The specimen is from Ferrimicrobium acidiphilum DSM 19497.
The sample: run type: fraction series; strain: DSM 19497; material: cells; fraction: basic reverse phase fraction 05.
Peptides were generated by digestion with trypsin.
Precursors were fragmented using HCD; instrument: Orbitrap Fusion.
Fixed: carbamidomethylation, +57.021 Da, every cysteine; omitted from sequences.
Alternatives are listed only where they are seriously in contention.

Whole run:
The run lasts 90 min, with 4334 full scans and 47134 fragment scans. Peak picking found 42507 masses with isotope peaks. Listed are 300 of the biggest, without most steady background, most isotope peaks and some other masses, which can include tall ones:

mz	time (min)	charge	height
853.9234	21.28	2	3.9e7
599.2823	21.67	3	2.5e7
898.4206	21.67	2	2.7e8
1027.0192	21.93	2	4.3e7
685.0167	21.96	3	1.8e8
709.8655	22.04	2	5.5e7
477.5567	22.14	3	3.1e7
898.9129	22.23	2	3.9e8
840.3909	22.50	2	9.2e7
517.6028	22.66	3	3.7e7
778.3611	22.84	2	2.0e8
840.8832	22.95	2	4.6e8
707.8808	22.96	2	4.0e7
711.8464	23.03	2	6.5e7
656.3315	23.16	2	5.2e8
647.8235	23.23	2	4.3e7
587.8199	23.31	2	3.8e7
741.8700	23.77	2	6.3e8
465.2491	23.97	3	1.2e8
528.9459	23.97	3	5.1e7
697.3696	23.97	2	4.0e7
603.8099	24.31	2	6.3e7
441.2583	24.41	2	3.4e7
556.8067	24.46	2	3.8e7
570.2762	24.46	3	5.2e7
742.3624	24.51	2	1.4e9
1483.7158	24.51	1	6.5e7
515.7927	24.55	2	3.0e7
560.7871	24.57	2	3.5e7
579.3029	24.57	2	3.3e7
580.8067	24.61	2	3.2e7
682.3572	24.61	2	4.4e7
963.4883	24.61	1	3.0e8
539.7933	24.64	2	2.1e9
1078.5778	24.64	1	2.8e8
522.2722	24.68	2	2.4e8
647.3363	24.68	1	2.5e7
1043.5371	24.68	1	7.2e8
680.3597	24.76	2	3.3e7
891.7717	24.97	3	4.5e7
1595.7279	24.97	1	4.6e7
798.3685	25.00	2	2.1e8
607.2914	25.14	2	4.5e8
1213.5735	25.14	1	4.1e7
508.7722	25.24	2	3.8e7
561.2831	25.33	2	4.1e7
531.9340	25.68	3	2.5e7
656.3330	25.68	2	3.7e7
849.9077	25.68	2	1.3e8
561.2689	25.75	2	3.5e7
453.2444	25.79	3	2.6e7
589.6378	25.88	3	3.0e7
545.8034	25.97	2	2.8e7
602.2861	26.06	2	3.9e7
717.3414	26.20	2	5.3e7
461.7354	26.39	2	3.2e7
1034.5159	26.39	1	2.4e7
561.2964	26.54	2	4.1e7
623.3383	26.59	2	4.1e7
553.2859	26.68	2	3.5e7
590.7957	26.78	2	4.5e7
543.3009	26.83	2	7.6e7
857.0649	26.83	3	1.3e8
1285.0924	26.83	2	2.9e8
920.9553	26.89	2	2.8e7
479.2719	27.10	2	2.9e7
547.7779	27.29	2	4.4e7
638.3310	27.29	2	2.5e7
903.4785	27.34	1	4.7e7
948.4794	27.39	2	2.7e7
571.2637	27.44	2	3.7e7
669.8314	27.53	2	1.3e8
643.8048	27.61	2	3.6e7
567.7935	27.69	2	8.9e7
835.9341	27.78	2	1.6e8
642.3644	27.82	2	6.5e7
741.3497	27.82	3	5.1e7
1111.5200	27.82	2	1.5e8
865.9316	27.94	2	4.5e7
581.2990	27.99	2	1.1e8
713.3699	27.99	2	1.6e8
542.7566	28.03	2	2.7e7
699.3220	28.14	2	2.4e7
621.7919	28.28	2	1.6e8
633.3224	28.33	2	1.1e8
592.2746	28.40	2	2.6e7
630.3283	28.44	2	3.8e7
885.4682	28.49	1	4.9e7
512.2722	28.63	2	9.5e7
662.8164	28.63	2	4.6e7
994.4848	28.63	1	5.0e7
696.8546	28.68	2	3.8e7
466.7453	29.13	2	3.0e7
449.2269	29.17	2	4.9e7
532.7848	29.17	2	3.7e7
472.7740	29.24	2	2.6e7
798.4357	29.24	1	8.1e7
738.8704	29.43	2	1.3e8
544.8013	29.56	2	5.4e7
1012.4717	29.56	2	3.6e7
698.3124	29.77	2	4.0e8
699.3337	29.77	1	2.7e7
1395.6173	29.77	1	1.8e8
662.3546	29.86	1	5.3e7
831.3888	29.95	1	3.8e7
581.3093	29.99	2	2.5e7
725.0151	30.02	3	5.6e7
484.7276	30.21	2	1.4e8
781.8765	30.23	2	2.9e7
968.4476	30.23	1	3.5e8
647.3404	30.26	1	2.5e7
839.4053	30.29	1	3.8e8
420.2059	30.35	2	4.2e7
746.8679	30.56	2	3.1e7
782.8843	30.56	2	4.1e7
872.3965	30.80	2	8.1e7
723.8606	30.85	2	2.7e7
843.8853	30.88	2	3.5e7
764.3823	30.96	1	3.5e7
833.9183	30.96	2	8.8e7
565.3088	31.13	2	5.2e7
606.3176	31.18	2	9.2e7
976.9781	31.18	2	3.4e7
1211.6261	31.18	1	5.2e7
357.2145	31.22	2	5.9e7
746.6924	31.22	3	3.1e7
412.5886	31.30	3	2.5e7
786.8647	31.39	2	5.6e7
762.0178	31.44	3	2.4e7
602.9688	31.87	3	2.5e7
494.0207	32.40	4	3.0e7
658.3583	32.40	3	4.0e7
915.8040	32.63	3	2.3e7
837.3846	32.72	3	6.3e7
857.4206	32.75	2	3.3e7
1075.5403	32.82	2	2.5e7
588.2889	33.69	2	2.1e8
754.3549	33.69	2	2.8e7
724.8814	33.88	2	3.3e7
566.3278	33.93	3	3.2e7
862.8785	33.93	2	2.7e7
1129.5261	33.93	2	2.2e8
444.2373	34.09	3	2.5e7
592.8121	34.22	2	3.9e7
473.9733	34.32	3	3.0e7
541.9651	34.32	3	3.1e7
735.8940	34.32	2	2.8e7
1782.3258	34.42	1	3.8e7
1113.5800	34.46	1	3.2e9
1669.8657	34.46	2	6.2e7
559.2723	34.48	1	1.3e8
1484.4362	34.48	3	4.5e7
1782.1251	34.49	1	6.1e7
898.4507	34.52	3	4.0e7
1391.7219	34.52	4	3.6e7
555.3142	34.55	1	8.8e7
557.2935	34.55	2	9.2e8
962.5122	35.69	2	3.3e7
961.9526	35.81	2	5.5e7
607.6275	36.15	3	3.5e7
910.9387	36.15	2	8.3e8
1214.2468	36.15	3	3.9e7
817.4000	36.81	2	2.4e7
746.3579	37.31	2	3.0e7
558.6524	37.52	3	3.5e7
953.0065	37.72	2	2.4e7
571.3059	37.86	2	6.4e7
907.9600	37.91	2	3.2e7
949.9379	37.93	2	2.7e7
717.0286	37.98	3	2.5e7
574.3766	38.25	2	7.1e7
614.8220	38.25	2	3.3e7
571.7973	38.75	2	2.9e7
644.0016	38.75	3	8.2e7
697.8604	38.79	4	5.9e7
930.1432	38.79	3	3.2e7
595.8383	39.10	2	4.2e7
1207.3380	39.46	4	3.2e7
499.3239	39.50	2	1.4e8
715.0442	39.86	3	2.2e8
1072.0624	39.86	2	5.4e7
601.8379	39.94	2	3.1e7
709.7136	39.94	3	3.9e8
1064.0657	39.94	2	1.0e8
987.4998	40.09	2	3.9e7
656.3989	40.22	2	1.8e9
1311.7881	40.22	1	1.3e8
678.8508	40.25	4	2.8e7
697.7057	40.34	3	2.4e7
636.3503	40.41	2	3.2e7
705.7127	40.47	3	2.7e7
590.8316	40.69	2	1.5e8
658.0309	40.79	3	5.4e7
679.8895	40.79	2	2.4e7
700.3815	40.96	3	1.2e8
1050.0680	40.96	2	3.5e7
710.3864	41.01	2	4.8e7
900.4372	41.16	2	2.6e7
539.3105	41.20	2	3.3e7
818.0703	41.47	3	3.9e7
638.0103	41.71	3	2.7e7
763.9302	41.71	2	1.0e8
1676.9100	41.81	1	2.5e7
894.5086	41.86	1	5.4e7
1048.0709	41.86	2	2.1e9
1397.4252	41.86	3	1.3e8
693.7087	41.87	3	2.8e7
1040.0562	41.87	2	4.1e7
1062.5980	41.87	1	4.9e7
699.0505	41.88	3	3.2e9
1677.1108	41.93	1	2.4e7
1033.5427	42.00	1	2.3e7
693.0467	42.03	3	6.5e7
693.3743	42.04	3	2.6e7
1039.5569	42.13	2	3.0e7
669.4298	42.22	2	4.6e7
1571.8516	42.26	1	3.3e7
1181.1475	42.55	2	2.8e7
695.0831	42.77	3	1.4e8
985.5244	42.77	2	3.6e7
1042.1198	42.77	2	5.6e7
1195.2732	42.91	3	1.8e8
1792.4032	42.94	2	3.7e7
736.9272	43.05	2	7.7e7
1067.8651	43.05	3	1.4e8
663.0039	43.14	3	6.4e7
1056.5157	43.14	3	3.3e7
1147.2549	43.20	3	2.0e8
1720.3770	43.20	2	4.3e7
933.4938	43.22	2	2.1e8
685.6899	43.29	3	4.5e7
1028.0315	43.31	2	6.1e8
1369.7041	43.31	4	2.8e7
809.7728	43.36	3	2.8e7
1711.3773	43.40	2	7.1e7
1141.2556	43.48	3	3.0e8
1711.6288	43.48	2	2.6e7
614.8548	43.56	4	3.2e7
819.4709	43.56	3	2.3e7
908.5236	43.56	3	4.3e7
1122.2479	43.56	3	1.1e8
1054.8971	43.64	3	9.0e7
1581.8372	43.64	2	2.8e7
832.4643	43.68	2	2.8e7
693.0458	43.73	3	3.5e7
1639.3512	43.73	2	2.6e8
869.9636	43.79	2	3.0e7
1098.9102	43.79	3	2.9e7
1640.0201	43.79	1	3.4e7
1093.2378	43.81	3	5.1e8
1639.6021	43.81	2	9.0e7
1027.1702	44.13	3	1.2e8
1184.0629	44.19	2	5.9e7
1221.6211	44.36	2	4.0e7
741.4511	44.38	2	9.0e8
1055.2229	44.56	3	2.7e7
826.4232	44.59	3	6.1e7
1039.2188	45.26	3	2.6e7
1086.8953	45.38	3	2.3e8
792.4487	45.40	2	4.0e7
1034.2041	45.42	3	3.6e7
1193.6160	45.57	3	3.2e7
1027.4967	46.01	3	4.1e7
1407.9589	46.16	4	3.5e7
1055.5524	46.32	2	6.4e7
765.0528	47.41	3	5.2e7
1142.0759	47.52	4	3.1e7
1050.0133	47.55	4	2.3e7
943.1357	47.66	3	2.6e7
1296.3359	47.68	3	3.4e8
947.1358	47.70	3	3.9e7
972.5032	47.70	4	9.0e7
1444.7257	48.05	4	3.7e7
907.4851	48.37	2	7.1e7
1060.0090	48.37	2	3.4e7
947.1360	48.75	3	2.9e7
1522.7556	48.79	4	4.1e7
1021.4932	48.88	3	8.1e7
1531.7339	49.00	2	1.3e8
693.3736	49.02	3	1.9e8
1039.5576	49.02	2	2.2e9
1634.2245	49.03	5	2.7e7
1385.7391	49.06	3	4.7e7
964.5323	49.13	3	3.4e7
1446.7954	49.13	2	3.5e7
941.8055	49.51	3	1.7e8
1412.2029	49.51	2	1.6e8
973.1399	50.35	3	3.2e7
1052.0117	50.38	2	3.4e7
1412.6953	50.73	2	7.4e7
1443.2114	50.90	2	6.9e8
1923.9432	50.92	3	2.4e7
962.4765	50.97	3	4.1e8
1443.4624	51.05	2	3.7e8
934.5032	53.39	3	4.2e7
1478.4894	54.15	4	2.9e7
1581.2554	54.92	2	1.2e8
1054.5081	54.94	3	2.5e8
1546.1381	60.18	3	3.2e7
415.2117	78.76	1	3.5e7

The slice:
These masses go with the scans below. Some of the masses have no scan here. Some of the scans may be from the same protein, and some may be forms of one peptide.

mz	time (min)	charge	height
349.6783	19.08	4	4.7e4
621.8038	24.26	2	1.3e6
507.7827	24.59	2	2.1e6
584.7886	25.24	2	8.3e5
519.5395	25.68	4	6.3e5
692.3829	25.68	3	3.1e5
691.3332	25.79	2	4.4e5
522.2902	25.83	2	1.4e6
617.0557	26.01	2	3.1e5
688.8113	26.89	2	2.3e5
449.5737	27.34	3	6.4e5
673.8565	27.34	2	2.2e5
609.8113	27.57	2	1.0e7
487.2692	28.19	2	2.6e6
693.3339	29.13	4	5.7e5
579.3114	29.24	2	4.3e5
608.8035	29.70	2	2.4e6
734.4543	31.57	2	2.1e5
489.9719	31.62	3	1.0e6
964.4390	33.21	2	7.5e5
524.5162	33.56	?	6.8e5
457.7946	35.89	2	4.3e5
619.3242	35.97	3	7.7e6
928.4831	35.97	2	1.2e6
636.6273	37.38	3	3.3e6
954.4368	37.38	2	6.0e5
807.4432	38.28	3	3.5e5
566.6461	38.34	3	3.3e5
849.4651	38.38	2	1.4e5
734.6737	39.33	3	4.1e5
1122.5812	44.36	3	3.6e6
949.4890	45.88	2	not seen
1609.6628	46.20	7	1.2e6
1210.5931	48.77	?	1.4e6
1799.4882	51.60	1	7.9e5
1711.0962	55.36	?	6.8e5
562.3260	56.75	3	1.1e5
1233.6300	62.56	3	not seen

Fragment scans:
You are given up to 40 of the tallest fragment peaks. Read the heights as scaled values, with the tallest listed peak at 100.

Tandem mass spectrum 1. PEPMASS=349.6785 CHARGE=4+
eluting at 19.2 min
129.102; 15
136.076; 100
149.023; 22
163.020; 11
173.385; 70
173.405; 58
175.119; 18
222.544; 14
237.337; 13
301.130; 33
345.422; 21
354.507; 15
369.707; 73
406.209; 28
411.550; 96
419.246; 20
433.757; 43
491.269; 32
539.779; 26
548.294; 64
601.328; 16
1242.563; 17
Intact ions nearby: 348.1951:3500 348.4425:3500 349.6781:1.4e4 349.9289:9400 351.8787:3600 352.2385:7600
Hits:
  YHNDKYRPFR	99%
Source protein: Aspartate-proton symporter (yveA1, A0A0D8FWH4)
Annotation:
175.119	y1
419.246	y3
369.707	y5(2+)
433.757	y6(2+)
491.269	y7(2+)
548.294	y8(2+)
411.550	y9(3+)
301.130	b2
539.779	y8-17(2+)
345.422	p-17(4+)
136.076	imm Y

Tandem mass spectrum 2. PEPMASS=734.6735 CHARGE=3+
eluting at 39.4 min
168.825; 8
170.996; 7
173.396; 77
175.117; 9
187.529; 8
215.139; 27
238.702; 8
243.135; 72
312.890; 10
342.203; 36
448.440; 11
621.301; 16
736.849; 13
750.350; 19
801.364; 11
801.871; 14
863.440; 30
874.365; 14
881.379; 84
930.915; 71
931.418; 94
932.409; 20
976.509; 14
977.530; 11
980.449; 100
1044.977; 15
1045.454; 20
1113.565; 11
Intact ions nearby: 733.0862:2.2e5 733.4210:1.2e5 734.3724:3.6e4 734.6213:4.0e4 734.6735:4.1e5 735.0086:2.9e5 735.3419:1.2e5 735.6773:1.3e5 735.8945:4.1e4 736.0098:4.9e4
Hits:
  LEVVCEDDEHLLELMSDR	99%
Source protein: Regulatory protein AsnC (asnC, A0A0D8FZ08)
Annotation:
175.117	y1
621.301	y5
750.350	y6
863.440	y7
976.509	y8
1113.565	y9
736.849	y12(2+)
801.364	y13(2+)
881.379	y14(2+)
930.915	y15(2+)
980.449	y16(2+)
1044.977	y17(2+)
243.135	b2
342.203	b3
215.139	a2
801.871	y13(2+)+i
931.418	y15(2+)+i

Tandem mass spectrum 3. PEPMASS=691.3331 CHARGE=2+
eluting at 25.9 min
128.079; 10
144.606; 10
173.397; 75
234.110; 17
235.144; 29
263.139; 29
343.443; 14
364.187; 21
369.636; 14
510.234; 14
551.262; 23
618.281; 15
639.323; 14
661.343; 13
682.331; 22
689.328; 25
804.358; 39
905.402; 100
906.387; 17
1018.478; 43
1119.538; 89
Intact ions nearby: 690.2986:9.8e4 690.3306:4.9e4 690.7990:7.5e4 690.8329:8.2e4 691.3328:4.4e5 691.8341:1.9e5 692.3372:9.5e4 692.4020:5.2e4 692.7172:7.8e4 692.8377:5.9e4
Hits:
  VYTLTDAGRGEAE	99%
Source protein: Transcriptional regulator YqjI (yqjI, A0A0D8FT50)
Annotation:
618.281	y6
689.328	y7
804.358	y8
905.402	y9
1018.478	y10
1119.538	y11
263.139	b2
364.187	b3
551.262	y11-18(2+)
235.144	a2
682.331	p-18(2+)

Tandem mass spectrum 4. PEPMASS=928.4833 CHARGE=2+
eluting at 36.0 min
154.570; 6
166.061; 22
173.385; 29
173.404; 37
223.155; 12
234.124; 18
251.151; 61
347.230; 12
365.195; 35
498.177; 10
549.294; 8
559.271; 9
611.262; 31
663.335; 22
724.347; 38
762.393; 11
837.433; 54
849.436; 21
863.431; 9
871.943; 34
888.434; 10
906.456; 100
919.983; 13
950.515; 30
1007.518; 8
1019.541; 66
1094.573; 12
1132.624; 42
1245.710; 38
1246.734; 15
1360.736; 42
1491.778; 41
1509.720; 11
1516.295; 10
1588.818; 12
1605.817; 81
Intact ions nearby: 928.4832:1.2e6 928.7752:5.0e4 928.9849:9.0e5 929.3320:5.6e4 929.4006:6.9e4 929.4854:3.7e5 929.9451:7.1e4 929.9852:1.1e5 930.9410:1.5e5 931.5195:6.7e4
Hits:
  IHNMDLLLGSVNSDLSK	99%
Source protein: Uncharacterized protein (FEAC_24890, A0A0D8FRP0)
Annotation:
347.230	y3
549.294	y5
663.335	y6
762.393	y7
849.436	y8
906.456	y9
1019.541	y10
1132.624	y11
1245.710	y12
1360.736	y13
1491.778	y14
1605.817	y15
871.943	y16(2+)
251.151	b2
365.195	b3
611.262	b5
724.347	b6
837.433	b7
950.515	b8
1094.573	b10
863.431	y16-17(2+)
223.155	a2
498.177	int(HNMD)

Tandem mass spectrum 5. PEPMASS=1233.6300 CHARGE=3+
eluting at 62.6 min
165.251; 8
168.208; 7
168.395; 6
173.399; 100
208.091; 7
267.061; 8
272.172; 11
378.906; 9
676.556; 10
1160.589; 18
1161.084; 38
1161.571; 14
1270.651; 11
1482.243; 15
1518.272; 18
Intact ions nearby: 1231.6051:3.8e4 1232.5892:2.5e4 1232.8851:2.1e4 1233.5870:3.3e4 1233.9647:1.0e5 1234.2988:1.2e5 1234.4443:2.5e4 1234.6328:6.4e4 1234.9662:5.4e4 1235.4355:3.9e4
Hits:
  YGLLAFASSLDQIGPLTASVEDAALVAEAIMGHDPR	60%
Source protein: Glutamyl-tRNA(Gln) amidotransferase subunit A (gatA1, A0A0D8FW34), if the peptide is right
Annotation:
272.172	y2
1160.589	y23(2+)
1482.243	y29(2+)
1161.084	y23(2+)+i

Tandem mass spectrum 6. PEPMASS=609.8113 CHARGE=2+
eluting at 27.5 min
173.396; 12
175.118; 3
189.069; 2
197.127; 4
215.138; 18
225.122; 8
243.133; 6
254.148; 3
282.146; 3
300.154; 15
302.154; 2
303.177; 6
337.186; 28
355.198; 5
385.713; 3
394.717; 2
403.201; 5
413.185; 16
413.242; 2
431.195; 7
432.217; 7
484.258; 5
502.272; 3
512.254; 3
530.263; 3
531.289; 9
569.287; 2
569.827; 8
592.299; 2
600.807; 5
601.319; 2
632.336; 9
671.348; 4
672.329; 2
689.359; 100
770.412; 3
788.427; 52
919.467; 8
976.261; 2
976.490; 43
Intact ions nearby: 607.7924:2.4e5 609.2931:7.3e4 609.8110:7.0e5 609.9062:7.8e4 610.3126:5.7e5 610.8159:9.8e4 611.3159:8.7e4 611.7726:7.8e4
Hits:
  Q[+0.9840]LGMVGTVEQR	99%
Source protein: Transcriptional regulator YqjI (yqjI, A0A0D8FT50)
Annotation:
175.118	y1
303.177	y2
432.217	y3
531.289	y4
632.336	y5
689.359	y6
788.427	y7
394.717	y7(2+)
919.467	y8
976.490	y9
243.133	b2
300.154	b3
431.195	b4
530.263	b5
671.348	y6-18
672.329	y6-17
770.412	y7-18
385.713	y7-18(2+)
225.122	b2-18
282.146	b3-18
413.185	b4-18
512.254	b5-18
215.138	a2
403.201	a4
502.272	a5
600.807	p-18(2+)
189.069	int(GM)
302.154	int(LGM)

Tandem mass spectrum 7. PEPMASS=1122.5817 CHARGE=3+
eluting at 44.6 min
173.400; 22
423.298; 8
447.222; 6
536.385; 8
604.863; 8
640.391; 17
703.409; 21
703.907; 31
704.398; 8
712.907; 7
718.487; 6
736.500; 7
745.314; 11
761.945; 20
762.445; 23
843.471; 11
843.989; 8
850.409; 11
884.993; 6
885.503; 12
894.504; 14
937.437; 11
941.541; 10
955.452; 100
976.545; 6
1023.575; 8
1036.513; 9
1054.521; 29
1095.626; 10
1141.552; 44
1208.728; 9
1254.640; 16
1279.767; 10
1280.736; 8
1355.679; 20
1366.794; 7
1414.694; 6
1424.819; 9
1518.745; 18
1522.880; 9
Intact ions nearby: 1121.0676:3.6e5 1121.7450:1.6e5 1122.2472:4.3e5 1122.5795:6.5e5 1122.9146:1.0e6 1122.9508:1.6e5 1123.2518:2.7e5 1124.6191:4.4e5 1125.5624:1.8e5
Hits: not identified

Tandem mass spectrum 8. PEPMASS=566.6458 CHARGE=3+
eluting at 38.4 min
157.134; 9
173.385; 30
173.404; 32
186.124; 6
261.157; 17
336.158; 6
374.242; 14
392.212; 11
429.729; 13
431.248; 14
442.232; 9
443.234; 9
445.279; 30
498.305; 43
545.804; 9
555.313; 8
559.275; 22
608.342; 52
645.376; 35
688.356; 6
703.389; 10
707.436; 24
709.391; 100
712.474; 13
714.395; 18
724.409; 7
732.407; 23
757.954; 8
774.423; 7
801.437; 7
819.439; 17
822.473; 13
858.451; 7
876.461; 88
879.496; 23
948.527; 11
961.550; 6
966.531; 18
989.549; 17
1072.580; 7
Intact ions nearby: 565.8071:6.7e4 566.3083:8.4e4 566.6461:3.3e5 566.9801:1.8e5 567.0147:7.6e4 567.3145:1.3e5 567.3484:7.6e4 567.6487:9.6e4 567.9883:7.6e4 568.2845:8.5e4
Hits:
  RIIDFSSGLTYALGGK	99%
Source protein: Cell division protein SepF (sepF, A0A0D8FWK0)
Annotation:
261.157	y3
374.242	y4
445.279	y5
608.342	y6
709.391	y7
822.473	y8
879.496	y9
966.531	y10
498.305	b4
645.376	b5
732.407	b6
819.439	b7
876.461	b8
989.549	b9
545.804	b10(2+)
186.124	y2-18
431.248	y9-18(2+)
948.527	y10-18
714.395	b6-18
858.451	b8-18
429.729	b8-18(2+)
1072.580	b10-18
961.550	a9
336.158	int(TYA)

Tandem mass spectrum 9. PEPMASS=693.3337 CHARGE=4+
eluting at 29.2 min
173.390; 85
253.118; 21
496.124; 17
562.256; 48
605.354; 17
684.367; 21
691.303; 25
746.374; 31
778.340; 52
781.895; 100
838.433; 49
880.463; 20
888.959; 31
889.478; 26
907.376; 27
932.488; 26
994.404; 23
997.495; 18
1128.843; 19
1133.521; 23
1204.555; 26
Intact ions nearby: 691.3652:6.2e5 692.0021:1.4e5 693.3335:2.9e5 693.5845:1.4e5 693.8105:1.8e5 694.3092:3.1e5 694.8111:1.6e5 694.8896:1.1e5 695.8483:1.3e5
Hits:
  KVYTLTDAGRGEAEALTSESQ[+0.9840]SDAGGR	90%
Source protein: Transcriptional regulator YqjI (yqjI, A0A0D8FT50)
Annotation:
562.256	y6
691.303	y7
778.340	y8
907.376	y9
994.404	y10
746.374	b14(2+)
781.895	b15(2+)
838.433	b16(2+)
888.959	b17(2+)

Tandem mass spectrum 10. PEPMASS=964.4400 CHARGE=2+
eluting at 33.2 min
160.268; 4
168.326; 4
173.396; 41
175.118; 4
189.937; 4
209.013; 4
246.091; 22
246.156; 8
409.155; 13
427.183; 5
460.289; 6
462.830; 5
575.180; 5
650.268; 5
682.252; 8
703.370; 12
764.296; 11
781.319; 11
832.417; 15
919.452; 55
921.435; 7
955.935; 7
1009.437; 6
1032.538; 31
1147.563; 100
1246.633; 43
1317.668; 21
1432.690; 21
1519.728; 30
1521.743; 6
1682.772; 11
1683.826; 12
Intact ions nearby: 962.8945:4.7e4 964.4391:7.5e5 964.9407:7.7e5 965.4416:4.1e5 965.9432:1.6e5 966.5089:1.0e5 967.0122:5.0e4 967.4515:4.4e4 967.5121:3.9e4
Hits:
  MNYSDAVDLSENQ[+0.9840]TLAR	65%
  MNYSDAVDLSEN[+0.9840]QTLAR	35%
Positional isomers that this scan does not fully resolve.
Source protein: Protein-export membrane protein SecF (secF, A0A0D8FY72)
Annotation, assuming the first:
175.118	y1
246.156	y2
460.289	y4
703.370	y6
832.417	y7
919.452	y8
1032.538	y9
1147.563	y10
1246.633	y11
1317.668	y12
1432.690	y13
1519.728	y14
1682.772	y15
246.091	b2
409.155	b3
682.252	b6
781.319	b7
1009.437	b9
764.296	b7-17
955.935	p-17(2+)

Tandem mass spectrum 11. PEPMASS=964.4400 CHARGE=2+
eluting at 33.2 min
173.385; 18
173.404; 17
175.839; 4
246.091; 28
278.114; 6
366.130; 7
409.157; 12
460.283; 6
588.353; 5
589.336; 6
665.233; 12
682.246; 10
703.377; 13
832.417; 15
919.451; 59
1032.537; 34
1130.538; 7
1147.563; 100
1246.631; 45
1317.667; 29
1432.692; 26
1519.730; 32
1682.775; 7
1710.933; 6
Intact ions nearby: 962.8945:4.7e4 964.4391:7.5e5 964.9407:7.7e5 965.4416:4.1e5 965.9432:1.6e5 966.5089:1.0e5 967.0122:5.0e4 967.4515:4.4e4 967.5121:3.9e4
Hits:
  MNYSDAVDLSENQ[+0.9840]TLAR	50%
  MNYSDAVDLSEN[+0.9840]QTLAR	45%
Positional isomers that this scan does not fully resolve.
Source protein: Protein-export membrane protein SecF (secF, A0A0D8FY72)
Annotation, assuming the first:
460.283	y4
589.336	y5
703.377	y6
832.417	y7
919.451	y8
1032.537	y9
1147.563	y10
1246.631	y11
1317.667	y12
1432.692	y13
1519.730	y14
1682.775	y15
246.091	b2
409.157	b3
682.246	b6
1130.538	y10-17
665.233	b6-17
278.114	int(NY)
366.130	int(YSD)

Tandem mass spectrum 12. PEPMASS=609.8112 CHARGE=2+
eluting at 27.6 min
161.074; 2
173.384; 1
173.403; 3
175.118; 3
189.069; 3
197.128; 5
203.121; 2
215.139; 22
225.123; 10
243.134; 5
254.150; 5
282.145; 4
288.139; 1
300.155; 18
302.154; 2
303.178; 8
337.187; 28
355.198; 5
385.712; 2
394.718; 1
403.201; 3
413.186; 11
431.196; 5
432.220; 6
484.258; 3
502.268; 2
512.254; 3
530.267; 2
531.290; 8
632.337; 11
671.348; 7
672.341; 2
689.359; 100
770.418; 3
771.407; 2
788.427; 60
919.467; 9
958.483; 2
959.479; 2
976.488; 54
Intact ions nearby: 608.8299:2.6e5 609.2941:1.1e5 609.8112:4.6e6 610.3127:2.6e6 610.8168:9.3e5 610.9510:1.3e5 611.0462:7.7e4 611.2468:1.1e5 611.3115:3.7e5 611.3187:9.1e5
The same precursor as scan 6 and at about the same time. Shared peaks include scan 6's y3, y4, y5, y6, y7, y7(2+), y8 and y9.
Hits:
  Q[+0.9840]LGMVGTVEQR	99%
Source protein: Transcriptional regulator YqjI (yqjI, A0A0D8FT50)
Annotation:
175.118	y1
303.178	y2
432.220	y3
531.290	y4
632.337	y5
689.359	y6
788.427	y7
394.718	y7(2+)
919.467	y8
976.488	y9
243.134	b2
300.155	b3
431.196	b4
530.267	b5
671.348	y6-18
770.418	y7-18
771.407	y7-17
385.712	y7-18(2+)
958.483	y9-18
225.123	b2-18
282.145	b3-18
413.186	b4-18
512.254	b5-18
215.139	a2
403.201	a4
502.268	a5
161.074	int(GM-28)
189.069	int(GM)
288.139	int(GMV)
302.154	int(LGM)
959.479	y9-18+i

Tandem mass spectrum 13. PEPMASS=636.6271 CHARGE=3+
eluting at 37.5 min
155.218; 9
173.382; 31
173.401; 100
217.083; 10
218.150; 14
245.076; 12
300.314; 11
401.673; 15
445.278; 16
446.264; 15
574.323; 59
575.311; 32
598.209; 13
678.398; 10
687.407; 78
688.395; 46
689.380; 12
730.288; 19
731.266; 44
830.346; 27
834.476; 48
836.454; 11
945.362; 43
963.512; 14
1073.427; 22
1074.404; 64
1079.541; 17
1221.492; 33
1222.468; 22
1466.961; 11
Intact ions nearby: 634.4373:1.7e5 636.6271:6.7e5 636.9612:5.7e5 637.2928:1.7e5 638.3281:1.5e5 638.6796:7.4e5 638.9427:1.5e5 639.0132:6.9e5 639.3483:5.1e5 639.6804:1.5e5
Hits:
  GYHQ[+0.9840]EDVDEFLEQVAK	90%
Source protein: Cell wall synthesis protein Wag31 (divIVA, A0A0D8FTM7)
Annotation:
218.150	y2
445.278	y4
574.323	y5
687.407	y6
834.476	y7
963.512	y8
731.266	b6
945.362	b8
1074.404	b9
217.083	int(ED-28)
245.076	int(ED)

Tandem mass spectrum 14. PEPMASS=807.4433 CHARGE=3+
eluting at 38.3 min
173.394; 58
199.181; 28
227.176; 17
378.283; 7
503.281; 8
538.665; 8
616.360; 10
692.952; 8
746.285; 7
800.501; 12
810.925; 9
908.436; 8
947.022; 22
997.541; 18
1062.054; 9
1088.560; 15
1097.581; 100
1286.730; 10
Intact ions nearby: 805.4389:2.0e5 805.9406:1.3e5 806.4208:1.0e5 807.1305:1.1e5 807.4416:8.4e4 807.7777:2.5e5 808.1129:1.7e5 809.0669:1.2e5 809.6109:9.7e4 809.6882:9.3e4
Hits:
  LIAETGAGQHGVATATAAALLGLDAK	90%
Source protein: Tryptophan synthase beta chain (trpB, A0A0D8FSK7)
Annotation:
503.281	y5
616.360	y6
800.501	y8
1286.730	y14
947.022	y21(2+)
997.541	y22(2+)
1062.054	y23(2+)
1097.581	y24(2+)
227.176	b2
810.925	b18(2+)
1088.560	y24-18(2+)
199.181	a2

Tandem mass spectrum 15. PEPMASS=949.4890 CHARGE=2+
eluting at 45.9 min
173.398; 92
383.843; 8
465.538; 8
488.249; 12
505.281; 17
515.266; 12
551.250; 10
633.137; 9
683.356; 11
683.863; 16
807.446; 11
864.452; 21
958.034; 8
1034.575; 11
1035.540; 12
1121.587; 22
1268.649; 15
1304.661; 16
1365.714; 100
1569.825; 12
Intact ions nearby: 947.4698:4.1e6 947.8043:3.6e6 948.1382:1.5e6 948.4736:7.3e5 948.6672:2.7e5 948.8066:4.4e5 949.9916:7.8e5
Hits:
  GIASGFPFSGIGSSLEIMK	90%
Source protein: (S)-3-amino-2-methylpropionate transaminase (davT1, A0A0D8FYL7)
Annotation:
864.452	y8
1034.575	y10
1121.587	y11
1268.649	y12
1365.714	y13
683.356	y13(2+)
1569.825	y15
515.266	b6-18
683.863	y13(2+)+i

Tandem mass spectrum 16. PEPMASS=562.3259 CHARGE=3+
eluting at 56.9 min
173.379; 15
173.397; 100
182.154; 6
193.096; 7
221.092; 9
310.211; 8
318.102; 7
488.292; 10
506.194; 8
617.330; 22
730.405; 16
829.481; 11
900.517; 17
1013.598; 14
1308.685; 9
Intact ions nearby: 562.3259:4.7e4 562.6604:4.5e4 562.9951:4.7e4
Hits:
  GYAAPLVIAVIEELAR	90%
Source protein: Peptidase M20 dimerisation domain-containing protein (FEAC_27960, A0A0D8FQP2)
Annotation:
488.292	y4
617.330	y5
730.405	y6
829.481	y7
900.517	y8
1013.598	y9
221.092	b2
193.096	a2
310.211	int(PLV)

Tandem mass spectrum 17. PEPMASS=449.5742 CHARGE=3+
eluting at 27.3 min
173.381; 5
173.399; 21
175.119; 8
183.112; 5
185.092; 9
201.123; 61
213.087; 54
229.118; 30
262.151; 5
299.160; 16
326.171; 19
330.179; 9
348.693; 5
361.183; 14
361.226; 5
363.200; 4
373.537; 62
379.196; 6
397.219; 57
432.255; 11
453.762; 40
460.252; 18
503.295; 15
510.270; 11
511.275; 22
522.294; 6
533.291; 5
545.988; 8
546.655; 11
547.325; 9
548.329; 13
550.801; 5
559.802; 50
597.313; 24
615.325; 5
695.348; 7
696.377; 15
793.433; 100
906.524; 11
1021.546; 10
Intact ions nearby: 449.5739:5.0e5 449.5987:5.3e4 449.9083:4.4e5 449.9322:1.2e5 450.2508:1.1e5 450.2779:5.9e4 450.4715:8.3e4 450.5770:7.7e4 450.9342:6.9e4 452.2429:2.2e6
Hits:
  VEPDLPVHVGER	99%
Source protein: Trehalose import ATP-binding protein SugC (sugC1, A0A0D8FTS2)
Annotation:
175.119	y1
361.183	y3
460.252	y4
597.313	y5
299.160	y5(2+)
696.377	y6
348.693	y6(2+)
793.433	y7
397.219	y7(2+)
906.524	y8
453.762	y8(2+)
1021.546	y9
511.275	y9(2+)
559.802	y10(2+)
373.537	y10(3+)
229.118	b2
326.171	b3
550.801	y10-18(2+)
615.325	y11-18(2+)
201.123	a2
185.092	int(PD-28)
213.087	int(PD)
522.294	int(PDLPV)

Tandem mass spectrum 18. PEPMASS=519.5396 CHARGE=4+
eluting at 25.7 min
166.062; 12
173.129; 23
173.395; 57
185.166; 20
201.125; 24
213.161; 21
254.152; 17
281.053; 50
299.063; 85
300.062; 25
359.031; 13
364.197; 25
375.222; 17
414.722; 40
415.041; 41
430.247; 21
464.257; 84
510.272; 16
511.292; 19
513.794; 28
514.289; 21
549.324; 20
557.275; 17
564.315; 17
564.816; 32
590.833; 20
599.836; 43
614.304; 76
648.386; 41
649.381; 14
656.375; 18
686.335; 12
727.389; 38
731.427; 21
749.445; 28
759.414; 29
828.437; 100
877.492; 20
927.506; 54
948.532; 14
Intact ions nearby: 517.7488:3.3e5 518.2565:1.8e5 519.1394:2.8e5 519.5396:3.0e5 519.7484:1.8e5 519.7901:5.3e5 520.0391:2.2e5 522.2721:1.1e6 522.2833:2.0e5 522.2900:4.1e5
Hits:
  IVAHAGVTQATVVTLGSHSAR	99%
Source protein: Protein-export membrane protein SecF (secF, A0A0D8FY72)
Annotation:
614.304	y6
727.389	y7
364.197	y7(2+)
828.437	y8
414.722	y8(2+)
927.506	y9
464.257	y9(2+)
513.794	y10(2+)
564.315	y11(2+)
599.836	y12(2+)
213.161	b2
549.324	b6
648.386	b7
375.222	b8(2+)
877.492	b9
948.532	b10
731.427	b15(2+)
590.833	y12-18(2+)
430.247	b9-18(2+)
185.166	a2
173.129	int(VT-28)
201.125	int(VT)

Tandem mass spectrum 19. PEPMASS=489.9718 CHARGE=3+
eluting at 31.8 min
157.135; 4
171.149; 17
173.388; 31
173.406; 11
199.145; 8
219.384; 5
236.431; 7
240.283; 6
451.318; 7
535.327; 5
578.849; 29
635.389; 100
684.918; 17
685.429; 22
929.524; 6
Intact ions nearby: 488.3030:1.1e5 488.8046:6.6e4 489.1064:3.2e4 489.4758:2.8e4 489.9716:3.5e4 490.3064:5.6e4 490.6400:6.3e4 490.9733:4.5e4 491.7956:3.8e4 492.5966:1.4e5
Hits:
  VVLSSLRPSALVAR	90%
Source protein: Uncharacterized protein (FEAC_02340, A0A0D8FYU1)
Annotation:
535.327	y10(2+)
578.849	y11(2+)
635.389	y12(2+)
684.918	y13(2+)
199.145	b2
171.149	a2

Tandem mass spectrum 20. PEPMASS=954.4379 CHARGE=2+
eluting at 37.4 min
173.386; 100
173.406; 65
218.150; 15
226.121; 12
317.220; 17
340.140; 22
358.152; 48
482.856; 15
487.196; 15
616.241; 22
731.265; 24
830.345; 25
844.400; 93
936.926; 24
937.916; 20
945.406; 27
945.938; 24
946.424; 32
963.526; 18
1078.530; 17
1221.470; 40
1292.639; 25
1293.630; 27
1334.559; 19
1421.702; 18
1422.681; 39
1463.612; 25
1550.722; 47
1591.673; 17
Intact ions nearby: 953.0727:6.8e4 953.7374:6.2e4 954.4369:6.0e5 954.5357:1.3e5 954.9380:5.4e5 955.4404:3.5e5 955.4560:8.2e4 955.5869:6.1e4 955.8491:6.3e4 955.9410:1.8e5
Same neutral mass as scan 13, in a different charge state and at about the same time. The peaks in common include scan 13's b6, y2 and y8.
Hits:
  GYHQ[+0.9840]EDVDEFLEQVAK	99%
Source protein: Cell wall synthesis protein Wag31 (divIVA, A0A0D8FTM7)
Annotation:
218.150	y2
317.220	y3
963.526	y8
1078.530	y9
1292.639	y11
1421.702	y12
1550.722	y13
844.400	y14(2+)
358.152	b3
487.196	b4
616.241	b5
731.265	b6
830.345	b7
1221.470	b10
1334.559	b11
1463.612	b12
1591.673	b13
340.140	b3-18
945.938	p-17(2+)

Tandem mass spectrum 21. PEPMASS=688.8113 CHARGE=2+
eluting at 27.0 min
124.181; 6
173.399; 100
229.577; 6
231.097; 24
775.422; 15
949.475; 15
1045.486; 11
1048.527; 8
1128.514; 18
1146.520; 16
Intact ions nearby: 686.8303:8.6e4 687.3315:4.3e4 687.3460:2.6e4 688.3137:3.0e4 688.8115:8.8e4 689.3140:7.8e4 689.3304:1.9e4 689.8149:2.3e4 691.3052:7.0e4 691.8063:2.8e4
Hits:
  M[+15.9949]FAVEHSNITPD	55%
Source protein: (S)-3-amino-2-methylpropionate transaminase (davT1, A0A0D8FYL7), if the peptide is right
Annotation:
231.097	y2
1045.486	b9
1146.520	b10
1128.514	b10-18

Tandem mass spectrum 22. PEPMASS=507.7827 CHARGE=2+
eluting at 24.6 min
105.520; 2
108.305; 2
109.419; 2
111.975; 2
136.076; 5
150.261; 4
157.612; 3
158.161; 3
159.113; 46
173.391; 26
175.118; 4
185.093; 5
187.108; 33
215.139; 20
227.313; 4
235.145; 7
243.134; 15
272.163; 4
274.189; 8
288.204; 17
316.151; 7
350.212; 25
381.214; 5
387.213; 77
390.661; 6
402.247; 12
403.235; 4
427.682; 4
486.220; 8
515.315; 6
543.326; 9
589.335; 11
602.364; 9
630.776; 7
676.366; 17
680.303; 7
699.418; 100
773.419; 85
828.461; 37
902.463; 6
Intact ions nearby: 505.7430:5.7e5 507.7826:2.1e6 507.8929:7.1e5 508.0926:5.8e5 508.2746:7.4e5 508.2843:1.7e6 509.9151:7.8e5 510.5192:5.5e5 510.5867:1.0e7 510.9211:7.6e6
Hits:
  SVEPSLQVR	99%
Source protein: RNA polymerase-associated protein RapA (rapA, A0A0D8FVN3)
Annotation:
175.118	y1
274.189	y2
402.247	y3
602.364	y5
699.418	y6
350.212	y6(2+)
828.461	y7
187.108	b2
316.151	b3
159.113	a2
185.093	int(PS)

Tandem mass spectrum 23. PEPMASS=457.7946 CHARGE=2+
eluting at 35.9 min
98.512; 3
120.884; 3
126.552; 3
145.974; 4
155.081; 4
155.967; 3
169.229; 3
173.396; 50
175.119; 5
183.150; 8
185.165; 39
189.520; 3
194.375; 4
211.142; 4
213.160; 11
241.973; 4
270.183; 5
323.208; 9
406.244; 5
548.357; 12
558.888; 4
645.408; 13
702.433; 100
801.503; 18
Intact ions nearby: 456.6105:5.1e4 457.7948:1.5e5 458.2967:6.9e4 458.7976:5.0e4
Hits:
  IVGPFILR	99%
Source protein: RNA polymerase-associated protein RapA (rapA, A0A0D8FVN3)
Annotation:
175.119	y1
548.357	y4
645.408	y5
323.208	y5(2+)
702.433	y6
801.503	y7
213.160	b2
270.183	b3
185.165	a2
155.081	int(GP)

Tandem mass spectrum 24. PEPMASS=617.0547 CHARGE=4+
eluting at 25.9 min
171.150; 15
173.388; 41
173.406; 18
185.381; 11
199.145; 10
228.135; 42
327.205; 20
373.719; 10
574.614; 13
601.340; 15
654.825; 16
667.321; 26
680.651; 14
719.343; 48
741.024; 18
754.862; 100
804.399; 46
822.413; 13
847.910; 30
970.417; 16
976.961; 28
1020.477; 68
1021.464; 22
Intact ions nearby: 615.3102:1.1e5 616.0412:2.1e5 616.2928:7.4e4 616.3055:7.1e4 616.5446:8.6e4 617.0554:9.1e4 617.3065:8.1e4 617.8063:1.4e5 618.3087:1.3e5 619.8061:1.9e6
Hits:
  VQVVSGGGSSVAEQLREDPQ[+0.9840]EHR	80%
Source protein: Cell division protein SepF (sepF, A0A0D8FWK0), if the peptide is right
Annotation:
667.321	y5
654.825	y10(2+)
719.343	y11(2+)
754.862	y12(2+)
804.399	y13(2+)
847.910	y14(2+)
976.961	y18(2+)
1020.477	y19(2+)
680.651	y19(3+)
228.135	b2
327.205	b3
822.413	p(3+)
171.150	int(VV-28)
199.145	int(VV)

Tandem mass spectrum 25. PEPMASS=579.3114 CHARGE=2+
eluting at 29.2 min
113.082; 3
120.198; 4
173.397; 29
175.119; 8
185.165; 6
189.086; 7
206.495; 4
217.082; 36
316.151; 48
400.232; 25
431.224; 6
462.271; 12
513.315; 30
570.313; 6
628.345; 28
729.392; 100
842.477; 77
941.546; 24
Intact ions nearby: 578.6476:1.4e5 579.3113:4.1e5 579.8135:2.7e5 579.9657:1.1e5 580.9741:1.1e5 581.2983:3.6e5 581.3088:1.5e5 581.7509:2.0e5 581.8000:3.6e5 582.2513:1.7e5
Hits:
  TDVLTDLPQR	99%
Source protein: RNA polymerase-associated protein RapA (rapA, A0A0D8FVN3)
Annotation:
175.119	y1
400.232	y3
513.315	y4
628.345	y5
729.392	y6
842.477	y7
941.546	y8
217.082	b2
316.151	b3
462.271	y8-18(2+)
189.086	a2
570.313	p-18(2+)

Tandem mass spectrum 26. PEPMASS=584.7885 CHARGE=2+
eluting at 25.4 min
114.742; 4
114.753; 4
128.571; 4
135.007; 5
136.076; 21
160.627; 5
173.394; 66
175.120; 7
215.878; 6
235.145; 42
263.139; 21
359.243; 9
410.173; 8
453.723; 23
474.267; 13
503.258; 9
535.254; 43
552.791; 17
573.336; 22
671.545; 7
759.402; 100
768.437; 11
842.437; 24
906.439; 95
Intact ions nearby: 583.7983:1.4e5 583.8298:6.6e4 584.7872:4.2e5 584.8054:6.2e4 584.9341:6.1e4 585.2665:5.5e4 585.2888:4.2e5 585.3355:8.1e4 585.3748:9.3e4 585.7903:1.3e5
Hits:
  VYM[+15.9949]GEVDIAR	99%
Source protein: Tryptophan synthase beta chain (trpB, A0A0D8FSK7)
Annotation:
175.120	y1
359.243	y3
474.267	y4
573.336	y5
759.402	y7
906.439	y8
453.723	y8(2+)
535.254	y9(2+)
263.139	b2
410.173	b3
842.437	y8-64
503.258	y9-64(2+)
235.145	a2
552.791	p-64(2+)
136.076	imm Y

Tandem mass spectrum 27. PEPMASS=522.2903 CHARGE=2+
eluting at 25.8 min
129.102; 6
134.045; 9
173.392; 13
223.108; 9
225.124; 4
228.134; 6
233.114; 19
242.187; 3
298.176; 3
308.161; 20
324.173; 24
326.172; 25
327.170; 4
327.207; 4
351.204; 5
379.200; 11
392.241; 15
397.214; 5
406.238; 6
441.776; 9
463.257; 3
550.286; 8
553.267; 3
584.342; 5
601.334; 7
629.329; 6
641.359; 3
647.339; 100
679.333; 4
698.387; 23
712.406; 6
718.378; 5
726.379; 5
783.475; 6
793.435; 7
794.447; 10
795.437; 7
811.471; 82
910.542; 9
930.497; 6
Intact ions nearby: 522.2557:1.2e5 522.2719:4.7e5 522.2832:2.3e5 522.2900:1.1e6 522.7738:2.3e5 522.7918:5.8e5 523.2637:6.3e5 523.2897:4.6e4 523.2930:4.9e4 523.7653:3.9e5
Hits:
  IKENVGGLVD	99%
Source protein: Protein-export membrane protein SecF (secF, A0A0D8FY72)
Annotation:
134.045	y1
233.114	y2
930.497	y9
242.187	b2
584.342	b5
641.359	b6
698.387	b7
811.471	b8
406.238	b8(2+)
910.542	b9
794.447	b8-17
783.475	a8
228.134	int(GGL)

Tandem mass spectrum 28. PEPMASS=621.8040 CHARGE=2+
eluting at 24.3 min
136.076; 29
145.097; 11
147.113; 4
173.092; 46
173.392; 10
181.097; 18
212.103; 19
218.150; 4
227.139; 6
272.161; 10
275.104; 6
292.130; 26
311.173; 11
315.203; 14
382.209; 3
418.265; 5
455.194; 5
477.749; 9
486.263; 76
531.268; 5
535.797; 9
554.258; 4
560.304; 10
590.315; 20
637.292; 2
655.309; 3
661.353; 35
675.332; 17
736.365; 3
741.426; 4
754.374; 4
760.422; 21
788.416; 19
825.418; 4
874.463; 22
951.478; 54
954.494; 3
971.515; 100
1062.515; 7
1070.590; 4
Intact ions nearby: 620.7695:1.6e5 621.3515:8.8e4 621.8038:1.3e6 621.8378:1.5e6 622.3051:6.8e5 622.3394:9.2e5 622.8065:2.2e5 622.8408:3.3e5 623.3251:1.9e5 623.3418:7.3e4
Hits:
  YQYLDGSTPAK	99%
Source protein: RNA polymerase-associated protein RapA (rapA, A0A0D8FVN3)
Annotation:
147.113	y1
218.150	y2
315.203	y3
560.304	y6
675.332	y7
788.416	y8
951.478	y9
292.130	b2
455.194	b3
1062.515	y10-17
531.268	y10-18(2+)
275.104	b2-17
136.076	imm Y

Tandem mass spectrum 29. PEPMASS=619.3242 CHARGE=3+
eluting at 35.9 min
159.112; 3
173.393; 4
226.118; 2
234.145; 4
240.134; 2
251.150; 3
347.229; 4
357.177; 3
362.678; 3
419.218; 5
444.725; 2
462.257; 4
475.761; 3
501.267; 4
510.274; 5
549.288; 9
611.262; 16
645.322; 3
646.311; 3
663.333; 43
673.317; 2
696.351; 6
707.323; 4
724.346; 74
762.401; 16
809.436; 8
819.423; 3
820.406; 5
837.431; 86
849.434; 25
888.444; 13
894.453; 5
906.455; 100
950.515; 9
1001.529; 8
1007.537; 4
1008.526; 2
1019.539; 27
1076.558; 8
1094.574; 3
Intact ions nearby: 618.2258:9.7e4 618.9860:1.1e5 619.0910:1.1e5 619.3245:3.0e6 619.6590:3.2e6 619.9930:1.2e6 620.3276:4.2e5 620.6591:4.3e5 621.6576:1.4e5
The same neutral mass as scan 4, in a different charge state and at about the same time. Shared peaks include that scan's b10, y3, y5, y6, y7, y8, y9 and y10.
Hits:
  IHNMDLLLGSVNSDLSK	99%
Source protein: Uncharacterized protein (FEAC_24890, A0A0D8FRP0)
Annotation:
234.145	y2
347.229	y3
462.257	y4
549.288	y5
663.333	y6
762.401	y7
849.434	y8
906.455	y9
1019.539	y10
510.274	y10(2+)
251.150	b2
611.262	b5
724.346	b6
362.678	b6(2+)
837.431	b7
419.218	b7(2+)
950.515	b8
475.761	b8(2+)
1007.537	b9
1094.574	b10
645.322	y6-18
646.311	y6-17
888.444	y9-18
444.725	y9-18(2+)
1001.529	y10-18
501.267	y10-18(2+)
707.323	b6-17
819.423	b7-18
820.406	b7-17
1076.558	b10-18
696.351	a6
809.436	a7

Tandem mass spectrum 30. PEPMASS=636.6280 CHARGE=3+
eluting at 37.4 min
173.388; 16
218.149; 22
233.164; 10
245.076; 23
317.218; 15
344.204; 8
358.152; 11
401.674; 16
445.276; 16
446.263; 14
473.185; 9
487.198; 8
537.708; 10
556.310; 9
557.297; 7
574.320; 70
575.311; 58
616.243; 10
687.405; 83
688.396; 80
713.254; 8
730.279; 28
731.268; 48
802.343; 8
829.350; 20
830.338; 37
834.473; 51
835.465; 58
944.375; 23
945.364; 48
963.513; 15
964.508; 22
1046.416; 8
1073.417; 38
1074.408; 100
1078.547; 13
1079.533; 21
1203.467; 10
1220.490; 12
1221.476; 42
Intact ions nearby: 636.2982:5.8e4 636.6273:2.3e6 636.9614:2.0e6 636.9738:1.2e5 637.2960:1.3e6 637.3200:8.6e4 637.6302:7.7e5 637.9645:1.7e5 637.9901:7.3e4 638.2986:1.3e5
The same neutral mass as scan 20, in a different charge state and at about the same time. Recurring here: scan 20's b5, b6, b7, b10, y2, y3, y8 and y9.
Hits:
  GYHQ[+0.9840]EDVDEFLEQVAK	98%
Source protein: Cell wall synthesis protein Wag31 (divIVA, A0A0D8FTM7)
Annotation:
218.149	y2
317.218	y3
445.276	y4
574.320	y5
687.405	y6
344.204	y6(2+)
834.473	y7
963.513	y8
1078.547	y9
358.152	b3
487.198	b4
616.243	b5
731.268	b6
830.338	b7
945.364	b8
473.185	b8(2+)
1074.408	b9
537.708	b9(2+)
1221.476	b10
556.310	y5-18
557.297	y5-17
713.254	b6-18
1203.467	b10-18
802.343	a7
1046.416	a9
245.076	int(ED)

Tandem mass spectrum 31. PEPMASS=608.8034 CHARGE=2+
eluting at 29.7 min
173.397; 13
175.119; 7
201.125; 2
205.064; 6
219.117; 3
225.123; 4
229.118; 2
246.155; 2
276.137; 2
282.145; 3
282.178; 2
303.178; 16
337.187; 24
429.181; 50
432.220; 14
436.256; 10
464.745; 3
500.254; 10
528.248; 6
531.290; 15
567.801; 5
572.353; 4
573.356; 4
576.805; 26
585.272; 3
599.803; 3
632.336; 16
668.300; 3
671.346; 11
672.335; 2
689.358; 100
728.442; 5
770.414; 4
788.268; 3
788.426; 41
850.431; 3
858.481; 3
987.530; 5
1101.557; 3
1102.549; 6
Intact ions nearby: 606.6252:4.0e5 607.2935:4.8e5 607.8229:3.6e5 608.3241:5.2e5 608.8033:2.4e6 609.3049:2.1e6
Against scan 12, this peptide measures about 2.02 Da lighter. Shared peaks include scan 12's y1, y2, y3, y4, y5, y6 and y7. Moved by the same mass: scan 12's b4 to 429.181, b5 to 528.248.
Hits:
  [-17.0265]-QLGM[+15.9949]VGTVEQR	99%
Source protein: Transcriptional regulator YqjI (yqjI, A0A0D8FT50)
Annotation:
175.119	y1
303.178	y2
432.220	y3
531.290	y4
632.336	y5
689.358	y6
788.426	y7
225.123	b2
282.145	b3
429.181	b4
528.248	b5
585.272	b6
671.346	y6-18
672.335	y6-17
770.414	y7-18
850.431	b9-64
500.254	a5
576.805	p-64(2+)
599.803	p-18(2+)
201.125	int(TV)
205.064	int(GM[+15.9949])
229.118	int(VE)

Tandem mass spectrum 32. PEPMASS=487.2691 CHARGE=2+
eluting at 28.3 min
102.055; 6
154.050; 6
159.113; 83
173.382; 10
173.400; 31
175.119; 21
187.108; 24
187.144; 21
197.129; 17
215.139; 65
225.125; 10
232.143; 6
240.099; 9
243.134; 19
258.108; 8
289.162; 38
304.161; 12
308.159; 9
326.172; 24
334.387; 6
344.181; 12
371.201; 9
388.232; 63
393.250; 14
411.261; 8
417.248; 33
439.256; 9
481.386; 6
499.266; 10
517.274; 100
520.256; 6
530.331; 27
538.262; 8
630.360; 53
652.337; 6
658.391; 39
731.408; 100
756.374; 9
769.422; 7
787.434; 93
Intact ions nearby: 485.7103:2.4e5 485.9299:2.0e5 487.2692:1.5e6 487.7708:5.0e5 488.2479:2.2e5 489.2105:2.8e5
Hits:
  ELTLEVGGR	99%
Source protein: Hydroxyacylglutathione hydrolase (gloB3, A0A0D8FSA8)
Annotation:
175.119	y1
232.143	y2
289.162	y3
388.232	y4
517.274	y5
630.360	y6
731.408	y7
243.134	b2
344.181	b3
371.201	y4-17
499.266	y5-18
225.125	b2-18
326.172	b3-18
439.256	b4-18
102.055	a1
215.139	a2

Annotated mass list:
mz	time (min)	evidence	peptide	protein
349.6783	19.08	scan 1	YHNDKYRPFR	yveA1
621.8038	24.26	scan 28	YQYLDGSTPAK	rapA
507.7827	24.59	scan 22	SVEPSLQVR	rapA
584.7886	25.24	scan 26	VYM[+15.9949]GEVDIAR	trpB
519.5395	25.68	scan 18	IVAHAGVTQATVVTLGSHSAR	secF
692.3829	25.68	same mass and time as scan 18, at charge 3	IVAHAGVTQATVVTLGSHSAR	secF
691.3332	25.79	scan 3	VYTLTDAGRGEAE	yqjI
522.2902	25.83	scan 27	IKENVGGLVD	secF
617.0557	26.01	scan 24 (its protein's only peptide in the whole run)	VQVVSGGGSSVAEQLREDPQ[+0.9840]EHR (uncertain)	sepF, if the peptide is right (rests on one peptide)
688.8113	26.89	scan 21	M[+15.9949]FAVEHSNITPD (uncertain)	davT1, if the peptide is right
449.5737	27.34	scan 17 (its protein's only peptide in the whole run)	VEPDLPVHVGER	sugC1 (rests on one peptide)
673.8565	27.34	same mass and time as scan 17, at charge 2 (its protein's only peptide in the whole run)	VEPDLPVHVGER	sugC1 (rests on one peptide)
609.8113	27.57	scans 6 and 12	Q[+0.9840]LGMVGTVEQR	yqjI
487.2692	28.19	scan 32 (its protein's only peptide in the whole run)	ELTLEVGGR	gloB3 (rests on one peptide)
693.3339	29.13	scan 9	KVYTLTDAGRGEAEALTSESQ[+0.9840]SDAGGR	yqjI
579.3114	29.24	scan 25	TDVLTDLPQR	rapA
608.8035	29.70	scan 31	[-17.0265]-QLGM[+15.9949]VGTVEQR	yqjI
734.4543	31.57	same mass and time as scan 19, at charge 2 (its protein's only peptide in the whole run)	VVLSSLRPSALVAR	Uncharacterized protein (A0A0D8FYU1) (rests on one peptide)
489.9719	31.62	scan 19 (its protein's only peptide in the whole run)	VVLSSLRPSALVAR	Uncharacterized protein (A0A0D8FYU1) (rests on one peptide)
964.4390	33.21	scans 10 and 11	MNYSDAVDLSENQ[+0.9840]TLAR (site uncertain)	secF
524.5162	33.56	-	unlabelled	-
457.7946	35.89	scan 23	IVGPFILR	rapA
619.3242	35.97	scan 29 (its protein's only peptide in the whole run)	IHNMDLLLGSVNSDLSK	Uncharacterized protein (A0A0D8FRP0) (rests on one peptide)
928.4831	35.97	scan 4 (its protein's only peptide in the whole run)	IHNMDLLLGSVNSDLSK	Uncharacterized protein (A0A0D8FRP0) (rests on one peptide)
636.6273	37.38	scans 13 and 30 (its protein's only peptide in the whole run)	GYHQ[+0.9840]EDVDEFLEQVAK	divIVA (rests on one peptide)
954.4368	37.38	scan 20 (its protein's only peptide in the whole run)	GYHQ[+0.9840]EDVDEFLEQVAK	divIVA (rests on one peptide)
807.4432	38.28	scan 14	LIAETGAGQHGVATATAAALLGLDAK	trpB
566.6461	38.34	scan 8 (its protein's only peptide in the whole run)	RIIDFSSGLTYALGGK	sepF (rests on one peptide)
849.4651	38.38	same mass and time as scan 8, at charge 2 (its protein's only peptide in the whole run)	RIIDFSSGLTYALGGK	sepF (rests on one peptide)
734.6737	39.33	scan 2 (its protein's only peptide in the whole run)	LEVVCEDDEHLLELMSDR	asnC (rests on one peptide)
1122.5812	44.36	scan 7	unlabelled	-
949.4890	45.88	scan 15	GIASGFPFSGIGSSLEIMK	davT1
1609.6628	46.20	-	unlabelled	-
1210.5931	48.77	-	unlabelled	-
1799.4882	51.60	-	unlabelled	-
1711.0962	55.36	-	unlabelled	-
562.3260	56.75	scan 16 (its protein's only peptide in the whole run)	GYAAPLVIAVIEELAR	Peptidase M20 dimerisation domain-containing protein (A0A0D8FQP2) (rests on one peptide)
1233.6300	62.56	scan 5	YGLLAFASSLDQIGPLTASVEDAALVAEAIMGHDPR (uncertain)	gatA1, if the peptide is right

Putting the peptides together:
- Scans 3, 6, 9, 12 and 31: 3 peptides of Transcriptional regulator YqjI (yqjI, A0A0D8FT50). These scans cover residues 112-138 and 155-165 of its 192 residues.
- Scans 10, 11, 18 and 27: 3 peptides of Protein-export membrane protein SecF (secF, A0A0D8FY72). These scans cover residues 100-120, 250-259 and 263-279 of its 365 residues.
- Scans 14 and 26: 2 peptides of Tryptophan synthase beta chain (trpB, A0A0D8FSK7). These scans cover residues 111-146 of its 394 residues.
- Scans 22, 23, 25 and 28: 4 peptides of RNA polymerase-associated protein RapA (rapA, A0A0D8FVN3). These scans cover residues 436-444, 1075-1082, 1086-1095 and 1207-1217 of its 1333 residues.